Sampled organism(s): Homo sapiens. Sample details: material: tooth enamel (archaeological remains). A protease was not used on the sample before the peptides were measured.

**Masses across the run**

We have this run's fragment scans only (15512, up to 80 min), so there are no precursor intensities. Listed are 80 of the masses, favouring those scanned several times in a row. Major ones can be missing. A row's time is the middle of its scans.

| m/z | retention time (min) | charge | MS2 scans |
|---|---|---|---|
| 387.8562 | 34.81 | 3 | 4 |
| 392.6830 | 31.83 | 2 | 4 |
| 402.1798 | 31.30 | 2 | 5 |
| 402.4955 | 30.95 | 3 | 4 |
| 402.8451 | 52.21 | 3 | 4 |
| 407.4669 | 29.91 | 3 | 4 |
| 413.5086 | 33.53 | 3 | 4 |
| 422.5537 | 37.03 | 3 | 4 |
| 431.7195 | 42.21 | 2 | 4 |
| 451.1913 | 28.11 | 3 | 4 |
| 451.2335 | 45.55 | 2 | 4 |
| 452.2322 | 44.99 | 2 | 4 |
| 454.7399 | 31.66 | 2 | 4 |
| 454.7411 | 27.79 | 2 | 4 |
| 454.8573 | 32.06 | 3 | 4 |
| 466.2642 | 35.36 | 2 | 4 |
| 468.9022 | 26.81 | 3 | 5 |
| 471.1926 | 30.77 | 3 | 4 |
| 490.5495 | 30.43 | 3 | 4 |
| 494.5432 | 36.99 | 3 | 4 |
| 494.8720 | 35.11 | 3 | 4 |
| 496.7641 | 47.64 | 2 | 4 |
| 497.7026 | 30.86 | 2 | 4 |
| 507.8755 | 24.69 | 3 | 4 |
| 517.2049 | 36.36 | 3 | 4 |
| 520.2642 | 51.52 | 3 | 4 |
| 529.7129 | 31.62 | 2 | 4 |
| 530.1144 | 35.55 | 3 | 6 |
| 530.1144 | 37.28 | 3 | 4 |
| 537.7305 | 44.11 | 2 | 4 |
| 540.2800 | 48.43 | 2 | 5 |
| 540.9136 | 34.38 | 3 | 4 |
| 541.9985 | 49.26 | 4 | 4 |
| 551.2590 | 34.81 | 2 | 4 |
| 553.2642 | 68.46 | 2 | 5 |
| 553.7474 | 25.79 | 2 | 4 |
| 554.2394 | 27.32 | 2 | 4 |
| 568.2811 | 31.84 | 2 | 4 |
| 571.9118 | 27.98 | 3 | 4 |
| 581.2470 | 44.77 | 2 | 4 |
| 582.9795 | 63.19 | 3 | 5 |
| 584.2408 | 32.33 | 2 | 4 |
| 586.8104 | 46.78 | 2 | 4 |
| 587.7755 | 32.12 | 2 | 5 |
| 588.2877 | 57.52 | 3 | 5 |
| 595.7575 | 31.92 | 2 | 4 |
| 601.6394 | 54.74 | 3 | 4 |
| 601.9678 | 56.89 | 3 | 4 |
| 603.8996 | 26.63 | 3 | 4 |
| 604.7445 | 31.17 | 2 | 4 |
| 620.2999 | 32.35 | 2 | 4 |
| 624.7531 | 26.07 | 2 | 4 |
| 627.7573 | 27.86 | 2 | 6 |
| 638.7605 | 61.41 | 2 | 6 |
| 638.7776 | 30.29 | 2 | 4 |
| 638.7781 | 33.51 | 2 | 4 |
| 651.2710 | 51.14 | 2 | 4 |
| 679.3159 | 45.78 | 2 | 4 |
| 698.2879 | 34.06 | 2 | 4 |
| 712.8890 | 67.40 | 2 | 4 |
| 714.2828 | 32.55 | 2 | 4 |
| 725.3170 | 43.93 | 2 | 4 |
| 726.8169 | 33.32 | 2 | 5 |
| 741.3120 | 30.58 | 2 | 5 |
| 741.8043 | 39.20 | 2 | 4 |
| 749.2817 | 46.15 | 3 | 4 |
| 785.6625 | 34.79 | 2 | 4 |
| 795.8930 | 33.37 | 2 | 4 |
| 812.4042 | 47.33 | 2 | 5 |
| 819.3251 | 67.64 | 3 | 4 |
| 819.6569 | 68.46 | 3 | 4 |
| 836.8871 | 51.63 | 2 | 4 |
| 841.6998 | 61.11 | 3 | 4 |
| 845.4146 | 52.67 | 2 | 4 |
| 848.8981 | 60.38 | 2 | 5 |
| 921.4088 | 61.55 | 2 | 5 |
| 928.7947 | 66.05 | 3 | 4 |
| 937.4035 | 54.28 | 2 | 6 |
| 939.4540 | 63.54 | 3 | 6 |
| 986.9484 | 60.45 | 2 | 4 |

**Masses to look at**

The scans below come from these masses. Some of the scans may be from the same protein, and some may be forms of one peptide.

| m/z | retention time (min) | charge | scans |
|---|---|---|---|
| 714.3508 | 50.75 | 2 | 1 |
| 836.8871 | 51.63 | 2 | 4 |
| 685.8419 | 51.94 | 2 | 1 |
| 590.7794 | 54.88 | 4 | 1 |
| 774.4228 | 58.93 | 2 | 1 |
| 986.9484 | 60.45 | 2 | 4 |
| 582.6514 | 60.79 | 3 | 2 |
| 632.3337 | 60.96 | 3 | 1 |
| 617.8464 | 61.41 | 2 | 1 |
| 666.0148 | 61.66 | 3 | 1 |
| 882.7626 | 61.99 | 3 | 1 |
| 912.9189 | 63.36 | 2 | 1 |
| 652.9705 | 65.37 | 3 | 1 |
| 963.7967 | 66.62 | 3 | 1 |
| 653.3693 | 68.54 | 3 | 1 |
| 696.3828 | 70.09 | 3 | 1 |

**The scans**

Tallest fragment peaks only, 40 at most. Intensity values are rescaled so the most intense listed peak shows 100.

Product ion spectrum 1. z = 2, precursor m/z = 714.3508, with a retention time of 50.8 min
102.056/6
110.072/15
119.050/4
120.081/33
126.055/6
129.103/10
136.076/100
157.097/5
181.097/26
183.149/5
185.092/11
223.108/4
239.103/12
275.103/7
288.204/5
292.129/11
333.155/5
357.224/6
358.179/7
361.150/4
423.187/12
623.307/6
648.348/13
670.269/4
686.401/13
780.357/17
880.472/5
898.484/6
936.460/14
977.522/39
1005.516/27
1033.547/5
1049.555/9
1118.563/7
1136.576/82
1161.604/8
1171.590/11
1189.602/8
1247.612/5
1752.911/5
Fragment matches: 239.103: y2 +YG, 423.187: y4 +PS, 780.357: y7 +PPY, 936.460: y8 +R, 1136.576: y10 +SI, 292.129: b2 +YQ, 648.348: b5 +SIR, 1005.516: b8 +PPY, 1189.602: b10 +PS, 1118.563: y10-H2O, 1247.612: y11-NH3, 275.103: b2-NH3, 361.150: b3-H2O, 1171.590: b10-H2O, 977.522: a8, 1161.604: a10, 157.097: internal PS-CO, 185.092: internal PS, 357.224: internal SIR, 358.179: internal PPY, 136.076: imm. Y
Peptide candidates:
#1 YQSIRPPYPSYG | 99%
Protein: Amelogenin, X isoform (AMELX, Q99217)

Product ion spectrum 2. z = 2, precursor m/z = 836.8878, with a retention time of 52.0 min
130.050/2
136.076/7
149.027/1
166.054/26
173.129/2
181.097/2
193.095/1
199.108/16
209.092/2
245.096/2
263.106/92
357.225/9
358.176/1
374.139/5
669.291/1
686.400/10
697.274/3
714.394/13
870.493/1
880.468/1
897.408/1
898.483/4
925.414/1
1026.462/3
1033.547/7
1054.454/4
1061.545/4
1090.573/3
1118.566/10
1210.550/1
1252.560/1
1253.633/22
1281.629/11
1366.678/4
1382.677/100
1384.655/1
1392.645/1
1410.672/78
Fragment matches: 166.054: y1 +M[+15.9949], 263.106: y2 +P, 357.225: b3 +SIR, 714.394: b6 +PPY, 898.483: b8 +PS, 1061.545: b9 +Y, 1118.566: b10 +G, 1281.629: b11 +Y, 1410.672: b12 +E, 199.108: y2-CH4SO, 245.096: y2-H2O, 374.139: y3-H2O, 1252.560: y11-CH4SO, 880.468: b8-H2O, 173.129: a2, 686.400: a6, 1033.547: a9, 1090.573: a10, 1253.633: a11, 1382.677: a12, 358.176: internal PPY, 136.076: imm. Y
Peptide candidates:
#1 SIRPPYPSYGYEPM[+15.9949] | 99%
Protein: Amelogenin, X isoform (AMELX, Q99217)

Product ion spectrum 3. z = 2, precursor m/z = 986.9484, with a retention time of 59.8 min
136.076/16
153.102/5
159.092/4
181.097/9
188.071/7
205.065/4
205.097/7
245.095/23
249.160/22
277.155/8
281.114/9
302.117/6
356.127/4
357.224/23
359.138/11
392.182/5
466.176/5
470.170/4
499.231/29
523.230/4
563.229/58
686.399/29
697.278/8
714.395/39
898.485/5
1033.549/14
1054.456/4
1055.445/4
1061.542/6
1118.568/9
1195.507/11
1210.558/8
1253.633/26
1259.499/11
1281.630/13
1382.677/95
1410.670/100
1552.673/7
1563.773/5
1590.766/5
Against scan 2, the neutral mass is about 300.12 Da heavier. Shared peaks include that scan's b3, b6, b8, b9, b10, b11 and b12. Moved by the same mass: scan 2's y1 to 466.176 (y4 here), y2 to 563.229 (y5 here).
Fragment matches: 205.097: y1 +W, 466.176: y4 +M[+15.9949]GG, 563.229: y5 +P, 1259.499: y11, 357.224: b3 +SIR, 714.395: b6 +PPY, 898.485: b8 +PS, 1061.542: b9 +Y, 1118.568: b10 +G, 1281.630: b11 +Y, 1410.670: b12 +E, 499.231: y5-CH4SO, 1195.507: y11-CH4SO, 1552.673: y14-CH4SO, 1590.766: b14-CH4SO, 686.399: a6, 1033.549: a9, 1253.633: a11, 1382.677: a12, 205.065: internal M[+15.9949]G, 245.095: internal PM[+15.9949], 302.117: internal PM[+15.9949]G, 359.138: internal PM[+15.9949]GG, 697.278: internal PSYGYE, 136.076: imm. Y, 159.092: imm. W
Peptide candidates:
#1 SIRPPYPSYGYEPM[+15.9949]GGW | 99%
Protein: Amelogenin, X isoform (AMELX, Q99217)

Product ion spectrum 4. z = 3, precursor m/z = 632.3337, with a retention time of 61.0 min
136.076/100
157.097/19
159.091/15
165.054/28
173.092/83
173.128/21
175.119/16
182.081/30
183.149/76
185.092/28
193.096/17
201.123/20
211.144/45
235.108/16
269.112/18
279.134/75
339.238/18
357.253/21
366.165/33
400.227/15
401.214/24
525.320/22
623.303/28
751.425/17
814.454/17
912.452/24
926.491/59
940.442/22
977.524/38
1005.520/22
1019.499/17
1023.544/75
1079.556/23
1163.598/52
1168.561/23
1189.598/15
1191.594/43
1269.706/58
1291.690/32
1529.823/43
Fragment matches: 182.081: y1 +Y, 269.112: y2 +S, 366.165: y3 +P, 1079.556: y9, 211.144: b2 +PL, 339.238: b3 +K, 525.320: b4 +W, 1269.706: b10, 1529.823: b12 +PY, 1189.598: y10-H2O, 183.149: a2, 136.076: imm. Y, 159.091: imm. W
Peptide candidates:
#1 PLKWYQSIRPPYPSY | 99%
Protein: Amelogenin, X isoform (AMELX, Q99217)

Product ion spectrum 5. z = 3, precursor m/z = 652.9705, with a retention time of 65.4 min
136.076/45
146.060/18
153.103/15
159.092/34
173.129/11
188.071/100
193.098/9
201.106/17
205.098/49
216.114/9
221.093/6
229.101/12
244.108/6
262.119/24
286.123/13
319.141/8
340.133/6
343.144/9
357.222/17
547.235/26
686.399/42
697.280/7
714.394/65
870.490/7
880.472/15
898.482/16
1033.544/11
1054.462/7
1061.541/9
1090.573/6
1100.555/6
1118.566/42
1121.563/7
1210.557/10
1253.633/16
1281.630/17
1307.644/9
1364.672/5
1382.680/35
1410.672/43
Against scan 3, this peptide measures about 15.99 Da lighter. The peaks in common include that scan's b3, b6, b8, b9, b10, b11, b12 and y1. Moved by the same mass: that scan's y5 to 547.235.
Fragment matches: 205.098: y1 +W, 262.119: y2 +G, 319.141: y3 +G, 547.235: y5 +PM, 357.222: b3 +SIR, 714.394: b6 +PPY, 898.482: b8 +PS, 1061.541: b9 +Y, 1118.566: b10 +G, 1281.630: b11 +Y, 1410.672: b12 +E, 244.108: y2-H2O, 880.472: b8-H2O, 1100.555: b10-H2O, 173.129: a2, 686.399: a6, 870.490: a8, 1033.544: a9, 1090.573: a10, 1253.633: a11, 1382.680: a12, 193.098: internal YG-CO, 201.106: internal PM-CO, 221.093: internal YG, 229.101: internal PM, 286.123: internal PMG, 343.144: internal PMGG, 697.280: internal PSYGYE, 136.076: imm. Y, 159.092: imm. W
Peptide candidates:
#1 SIRPPYPSYGYEPMGGW | 99%
Protein: Amelogenin, X isoform (AMELX, Q99217)

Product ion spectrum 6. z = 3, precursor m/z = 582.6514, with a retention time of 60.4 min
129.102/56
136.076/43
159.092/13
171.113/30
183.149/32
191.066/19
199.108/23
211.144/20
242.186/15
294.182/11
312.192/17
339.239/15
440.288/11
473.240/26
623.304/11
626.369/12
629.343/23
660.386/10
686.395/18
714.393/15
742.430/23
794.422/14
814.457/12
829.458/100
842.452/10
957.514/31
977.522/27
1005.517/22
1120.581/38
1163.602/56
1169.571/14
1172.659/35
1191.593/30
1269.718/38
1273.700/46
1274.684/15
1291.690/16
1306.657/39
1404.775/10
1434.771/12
Fragment matches: 473.240: y4, 629.343: y5 +R, 742.430: y6 +I, 829.458: y7 +S, 957.514: y8 +Q, 1120.581: y9 +Y, 1306.657: y10 +W, 1434.771: y11 +K, 199.108: b2 +TP, 312.192: b3 +L, 440.288: b4 +K, 626.369: b5 +W, 1273.700: b10, 294.182: b3-H2O, 171.113: a2, 183.149: internal PL-CO, 211.144: internal PL, 242.186: internal LK, 339.239: internal PLK, 136.076: imm. Y, 159.092: imm. W
Peptide candidates:
#1 TPLKWYQSIRPPYP | 99%
Protein: Amelogenin, X isoform (AMELX, Q99217)

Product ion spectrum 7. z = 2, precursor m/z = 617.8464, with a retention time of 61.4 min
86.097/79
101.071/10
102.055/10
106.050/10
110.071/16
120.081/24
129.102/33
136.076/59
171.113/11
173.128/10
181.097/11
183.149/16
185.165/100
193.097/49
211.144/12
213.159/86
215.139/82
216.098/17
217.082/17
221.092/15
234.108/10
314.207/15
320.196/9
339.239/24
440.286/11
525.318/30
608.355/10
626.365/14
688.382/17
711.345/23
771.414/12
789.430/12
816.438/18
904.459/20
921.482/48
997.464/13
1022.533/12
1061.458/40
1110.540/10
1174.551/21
Fragment matches: 106.050: y1 +S, 234.108: y2 +Q, 711.345: y5 +KWY, 921.482: y7 +PL, 1022.533: y8 +T, 213.159: b2 +VL, 314.207: b3 +T, 216.098: y2-H2O, 217.082: y2-NH3, 904.459: y7-NH3, 185.165: a2, 183.149: internal PL-CO, 211.144: internal PL, 215.139: internal LT, 339.239: internal PLK, 440.286: internal TPLK, 525.318: internal PLKW, 688.382: internal PLKWY, 816.438: internal PLKWYQ, 86.097: imm. L/I, 101.071: imm. Q, 136.076: imm. Y
Peptide candidates:
#1 VLTPLKWYQS | 99%
Protein: Amelogenin, X isoform (AMELX, Q99217) (or a close relative)

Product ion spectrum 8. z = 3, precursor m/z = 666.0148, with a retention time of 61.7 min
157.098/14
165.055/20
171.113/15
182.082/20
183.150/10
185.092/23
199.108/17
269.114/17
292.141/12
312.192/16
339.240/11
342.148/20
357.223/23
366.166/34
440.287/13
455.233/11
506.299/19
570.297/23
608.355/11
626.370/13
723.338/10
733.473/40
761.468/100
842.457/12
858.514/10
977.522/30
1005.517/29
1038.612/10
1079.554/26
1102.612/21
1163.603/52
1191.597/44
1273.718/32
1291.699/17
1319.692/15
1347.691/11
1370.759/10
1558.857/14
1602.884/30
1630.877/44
Against scan 4, this peptide measures about 101.04 Da heavier. Recurring here: that scan's y1, y2, y3 and y9. Moved by the same mass: scan 4's b2 to 312.192 (b3 here), b3 to 440.287 (b4 here), b4 to 626.370 (b5 here), b10 to 1370.759 (b11 here), b12 to 1630.877 (b13 here).
Fragment matches: 182.082: y1 +Y, 269.114: y2 +S, 366.166: y3 +P, 723.338: y6 +PPY, 1079.554: y9 +SIR, 199.108: b2 +TP, 312.192: b3 +L, 440.287: b4 +K, 626.370: b5 +W, 1273.718: b10, 1370.759: b11 +P, 1630.877: b13 +PY, 608.355: b5-H2O, 171.113: a2, 1602.884: a13, 339.240: internal PLK, 357.223: internal SIR, 455.233: internal PPYP
Peptide candidates:
#1 TPLKWYQSIRPPYPSY | 99%
Protein: Amelogenin, X isoform (AMELX, Q99217)

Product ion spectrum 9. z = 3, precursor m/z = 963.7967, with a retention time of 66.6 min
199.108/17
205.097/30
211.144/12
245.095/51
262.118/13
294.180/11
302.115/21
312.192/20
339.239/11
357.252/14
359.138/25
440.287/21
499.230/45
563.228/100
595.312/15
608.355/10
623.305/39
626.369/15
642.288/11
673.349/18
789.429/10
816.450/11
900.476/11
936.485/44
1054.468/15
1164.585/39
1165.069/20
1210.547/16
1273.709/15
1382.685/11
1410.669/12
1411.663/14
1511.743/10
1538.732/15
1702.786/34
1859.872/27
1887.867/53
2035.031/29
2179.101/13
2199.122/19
Compared with scan 3, the neutral mass is about 916.49 Da heavier. The peaks in common include scan 3's y1 and y5. Shifted by that mass: that scan's b3 to 1273.709 (b10 here), b10 to 2035.031 (b17 here).
Fragment matches: 205.097: y1 +W, 262.118: y2 +G, 563.228: y5 +PM[+15.9949]G, 199.108: b2 +TP, 312.192: b3 +L, 440.287: b4 +K, 626.369: b5 +W, 789.429: b6 +Y, 1273.709: b10, 2035.031: b17, 499.230: y5-CH4SO, 294.180: b3-H2O, 608.355: b5-H2O, 302.115: internal PM[+15.9949]G, 339.239: internal PLK, 359.138: internal PM[+15.9949]GG
Peptide candidates:
#1 TPLKWYQSIRPPYPSYGYEPM[+15.9949]GGW | 90%
Protein: Amelogenin, X isoform (AMELX, Q99217)

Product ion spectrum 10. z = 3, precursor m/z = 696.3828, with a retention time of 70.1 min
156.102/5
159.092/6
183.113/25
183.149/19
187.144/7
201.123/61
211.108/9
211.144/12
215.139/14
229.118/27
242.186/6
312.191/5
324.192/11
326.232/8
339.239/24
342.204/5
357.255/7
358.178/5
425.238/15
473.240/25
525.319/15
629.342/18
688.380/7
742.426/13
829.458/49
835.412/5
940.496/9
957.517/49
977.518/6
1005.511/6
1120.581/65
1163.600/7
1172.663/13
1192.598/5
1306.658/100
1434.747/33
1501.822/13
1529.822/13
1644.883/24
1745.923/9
Against scan 6, this peptide measures about 341.19 Da heavier. Shared peaks include scan 6's y4, y5, y6, y7, y8, y9, y10 and y11.
Fragment matches: 473.240: y4, 629.342: y5 +R, 742.426: y6 +I, 829.458: y7 +S, 957.517: y8 +Q, 1120.581: y9 +Y, 1306.658: y10 +W, 1434.747: y11 +K, 1644.883: y13 +PL, 229.118: b2 +EV, 342.204: b3 +L, 358.178: y3-H2O, 940.496: y8-NH3, 1529.822: y12-H2O, 211.108: b2-H2O, 324.192: b3-H2O, 425.238: b4-H2O, 201.123: a2, 183.149: internal PL-CO, 187.144: internal LT-CO, 211.144: internal PL, 215.139: internal LT, 242.186: internal LK, 312.191: internal LTP, 339.239: internal PLK, 525.319: internal PLKW, 688.380: internal PLKWY, 159.092: imm. W
Peptide candidates:
#1 EVLTPLKWYQSIRPPYP | 99%
Protein: Amelogenin, X isoform (AMELX, Q99217)

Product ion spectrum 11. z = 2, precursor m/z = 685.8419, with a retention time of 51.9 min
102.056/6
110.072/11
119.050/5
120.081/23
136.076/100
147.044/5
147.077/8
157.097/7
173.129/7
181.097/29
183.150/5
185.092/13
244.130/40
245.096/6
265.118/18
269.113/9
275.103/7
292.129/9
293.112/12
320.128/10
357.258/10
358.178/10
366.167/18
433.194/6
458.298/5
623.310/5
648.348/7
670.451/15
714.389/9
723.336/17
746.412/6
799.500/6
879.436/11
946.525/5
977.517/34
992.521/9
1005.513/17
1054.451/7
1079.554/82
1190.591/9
Compared with scan 1, the neutral mass is about 57.02 Da lighter. Shared peaks include scan 1's b2, b5 and b8. Shifted by that mass: that scan's y4 to 366.167 (y3 here), y7 to 723.336 (y6 here), y8 to 879.436 (y7 here), y10 to 1079.554 (y9 here).
Fragment matches: 269.113: y2 +SY, 366.167: y3 +P, 723.336: y6 +PPY, 879.436: y7 +R, 992.521: y8 +I, 1079.554: y9 +S, 292.129: b2 +YQ, 648.348: b5 +SIR, 1005.513: b8 +PPY, 1190.591: y10-NH3, 275.103: b2-NH3, 977.517: a8, 157.097: internal PS-CO, 185.092: internal PS, 358.178: internal PPY, 136.076: imm. Y
Peptide candidates:
#1 YQSIRPPYPSY | 99%
Protein: Amelogenin, X isoform (AMELX, Q99217)

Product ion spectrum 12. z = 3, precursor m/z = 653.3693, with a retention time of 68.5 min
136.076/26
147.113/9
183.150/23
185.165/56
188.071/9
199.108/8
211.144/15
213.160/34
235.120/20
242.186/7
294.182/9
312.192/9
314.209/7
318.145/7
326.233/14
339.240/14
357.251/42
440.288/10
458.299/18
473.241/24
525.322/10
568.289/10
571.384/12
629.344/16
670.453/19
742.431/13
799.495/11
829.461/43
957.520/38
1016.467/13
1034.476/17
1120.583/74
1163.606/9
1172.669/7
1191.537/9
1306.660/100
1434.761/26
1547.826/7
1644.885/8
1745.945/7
Compared with scan 10, this peptide measures about 129.04 Da lighter. Recurring here: scan 10's y5, y6, y7, y8, y9, y10, y11 and y13. Moved by the same mass: scan 10's b3 to 213.160 (b2 here).
Fragment matches: 473.241: y4, 629.344: y5 +R, 742.431: y6 +I, 829.461: y7 +S, 957.520: y8 +Q, 1120.583: y9 +Y, 1306.660: y10 +W, 1434.761: y11 +K, 1547.826: y12 +L, 1644.885: y13 +P, 1745.945: y14 +T, 213.160: b2 +VL, 314.209: b3 +T, 185.165: a2, 183.150: internal PL-CO, 199.108: internal TP, 211.144: internal PL, 242.186: internal LK, 294.182: internal LTP-H2O, 312.192: internal LTP, 339.240: internal PLK, 440.288: internal TPLK, 525.322: internal PLKW, 136.076: imm. Y
Peptide candidates:
#1 VLTPLKWYQSIRPPYP | 99%
Protein: Amelogenin, X isoform (AMELX, Q99217)

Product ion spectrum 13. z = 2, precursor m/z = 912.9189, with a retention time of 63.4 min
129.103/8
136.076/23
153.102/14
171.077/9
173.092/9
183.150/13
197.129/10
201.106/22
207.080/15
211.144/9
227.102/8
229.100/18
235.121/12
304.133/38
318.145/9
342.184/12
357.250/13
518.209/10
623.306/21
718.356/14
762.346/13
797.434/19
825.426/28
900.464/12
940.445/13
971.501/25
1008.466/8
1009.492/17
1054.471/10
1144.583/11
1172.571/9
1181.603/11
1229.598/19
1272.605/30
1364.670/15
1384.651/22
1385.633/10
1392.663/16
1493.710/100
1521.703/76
Fragment matches: 207.080: y2 +MG, 304.133: y3 +P, 825.426: b7, 1172.571: b10 +PSY, 1229.598: b11 +G, 1392.663: b12 +Y, 1521.703: b13 +E, 171.077: a2, 797.434: a7, 1144.583: a10, 1364.670: a12, 1493.710: a13, 136.076: imm. Y
Peptide candidates:
#1 [-17.0265]-QSIRPPYPSYGYEPMG | 90%
Protein: Amelogenin, X isoform (AMELX, Q99217)

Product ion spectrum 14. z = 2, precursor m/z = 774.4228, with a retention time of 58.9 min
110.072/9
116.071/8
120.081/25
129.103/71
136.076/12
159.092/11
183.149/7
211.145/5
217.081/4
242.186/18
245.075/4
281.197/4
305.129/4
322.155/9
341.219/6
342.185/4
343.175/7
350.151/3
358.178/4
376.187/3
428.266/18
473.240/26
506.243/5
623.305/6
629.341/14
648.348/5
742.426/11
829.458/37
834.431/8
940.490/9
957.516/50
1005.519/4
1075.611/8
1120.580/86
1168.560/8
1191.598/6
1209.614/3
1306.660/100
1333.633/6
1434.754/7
Compared with scan 6, the neutral mass is about 198.10 Da lighter. Recurring here: scan 6's y4, y5, y6, y7, y8, y9, y10 and y11. Moved by the same mass: that scan's b4 to 242.186 (b2 here), b5 to 428.266 (b3 here), b10 to 1075.611 (b8 here).
Fragment matches: 116.071: y1 +P, 376.187: y3 +PY, 473.240: y4 +P, 629.341: y5 +R, 742.426: y6 +I, 829.458: y7 +S, 957.516: y8 +Q, 1120.580: y9 +Y, 1306.660: y10 +W, 1434.754: y11 +K, 242.186: b2 +LK, 428.266: b3 +W, 1075.611: b8, 358.178: y3-H2O, 940.490: y8-NH3, 322.155: internal WY-CO, 350.151: internal WY, 136.076: imm. Y, 159.092: imm. W
Peptide candidates:
#1 LKWYQSIRPPYP | 99%
Protein: Amelogenin, X isoform (AMELX, Q99217)

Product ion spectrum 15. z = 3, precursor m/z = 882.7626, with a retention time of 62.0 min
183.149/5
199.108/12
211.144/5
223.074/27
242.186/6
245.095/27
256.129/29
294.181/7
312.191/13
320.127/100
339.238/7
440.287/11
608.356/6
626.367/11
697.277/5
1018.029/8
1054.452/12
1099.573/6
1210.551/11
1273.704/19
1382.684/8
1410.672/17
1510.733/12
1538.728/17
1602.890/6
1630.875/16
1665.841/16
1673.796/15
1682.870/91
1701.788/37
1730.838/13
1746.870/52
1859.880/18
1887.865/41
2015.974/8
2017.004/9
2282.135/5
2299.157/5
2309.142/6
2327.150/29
Relative to scan 9, this peptide measures about 243.10 Da lighter. The peaks in common include scan 9's b2, b3, b4, b5 and b10. Shifted by that mass: that scan's y5 to 320.127 (y3 here).
Fragment matches: 223.074: y2 +M[+15.9949]G, 320.127: y3 +P, 199.108: b2 +TP, 312.191: b3 +L, 440.287: b4 +K, 626.367: b5 +W, 1273.704: b10, 1630.875: b13 +PPY, 1018.029: b17²⁺, 2327.150: b19 +YE, 256.129: y3-CH4SO, 294.181: b3-H2O, 608.356: b5-H2O, 2309.142: b19-H2O, 2299.157: a19, 339.238: internal PLK
Peptide candidates:
#1 TPLKWYQSIRPPYPSYGYEPM[+15.9949]G | 90%
Protein: Amelogenin, X isoform (AMELX, Q99217)

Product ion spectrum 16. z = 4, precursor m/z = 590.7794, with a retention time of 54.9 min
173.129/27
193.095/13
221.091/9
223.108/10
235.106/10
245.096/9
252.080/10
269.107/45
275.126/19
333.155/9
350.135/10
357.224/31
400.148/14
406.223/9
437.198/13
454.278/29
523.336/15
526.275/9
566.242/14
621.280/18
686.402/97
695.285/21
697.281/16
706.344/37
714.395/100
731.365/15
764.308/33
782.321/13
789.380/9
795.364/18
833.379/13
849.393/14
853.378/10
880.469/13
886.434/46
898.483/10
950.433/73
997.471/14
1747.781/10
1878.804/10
Against scan 3, the neutral mass is about 387.21 Da heavier. Shared peaks include scan 3's b3, b6 and b8. Moved by the same mass: that scan's y4 to 853.378 (y7 here), y5 to 950.433 (y8 here).
Fragment matches: 406.223: y3 +LHH, 706.344: y6 +GGW, 853.378: y7 +M[+15.9949], 950.433: y8 +P, 357.224: b3 +SIR, 454.278: b4 +P, 714.395: b6 +PY, 898.483: b8 +PS, 275.126: y2-H2O, 789.380: y7-CH4SO, 886.434: y8-CH4SO, 880.469: b8-H2O, 173.129: a2, 686.402: a6, 350.135: internal GYE, 697.281: internal PSYGYE
Peptide candidates:
#1 SIRPPYPSYGYEPM[+15.9949]GGWLHH | 90%
Protein: Amelogenin, X isoform (AMELX, Q99217)

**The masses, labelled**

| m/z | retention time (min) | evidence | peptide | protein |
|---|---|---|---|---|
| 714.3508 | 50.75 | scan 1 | YQSIRPPYPSYG | AMELX |
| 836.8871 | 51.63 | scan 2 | SIRPPYPSYGYEPM[+15.9949] | AMELX |
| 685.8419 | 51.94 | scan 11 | YQSIRPPYPSY | AMELX |
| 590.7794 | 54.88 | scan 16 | SIRPPYPSYGYEPM[+15.9949]GGWLHH | AMELX |
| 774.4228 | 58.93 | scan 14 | LKWYQSIRPPYP | AMELX |
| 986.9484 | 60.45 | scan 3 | SIRPPYPSYGYEPM[+15.9949]GGW | AMELX |
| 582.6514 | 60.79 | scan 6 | TPLKWYQSIRPPYP | AMELX |
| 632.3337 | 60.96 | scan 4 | PLKWYQSIRPPYPSY | AMELX |
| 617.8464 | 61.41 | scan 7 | VLTPLKWYQS | AMELX (or a close relative) |
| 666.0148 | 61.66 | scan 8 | TPLKWYQSIRPPYPSY | AMELX |
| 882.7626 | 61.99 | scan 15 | TPLKWYQSIRPPYPSYGYEPM[+15.9949]G | AMELX |
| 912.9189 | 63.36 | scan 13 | [-17.0265]-QSIRPPYPSYGYEPMG | AMELX |
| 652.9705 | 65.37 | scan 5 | SIRPPYPSYGYEPMGGW | AMELX |
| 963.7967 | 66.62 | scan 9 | TPLKWYQSIRPPYPSYGYEPM[+15.9949]GGW | AMELX |
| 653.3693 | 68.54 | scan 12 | VLTPLKWYQSIRPPYP | AMELX |
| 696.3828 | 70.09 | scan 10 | EVLTPLKWYQSIRPPYP | AMELX |

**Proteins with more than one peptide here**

- Scans 1, 2, 3, 4, 5, 6, 7, 8, 9, 10, 11, 12, 13, 14, 15 and 16: 15 peptides of Amelogenin, X isoform (AMELX, Q99217). These scans cover residues 34-63 of its 191 residues. 1 of the peptides could also come from a close relative.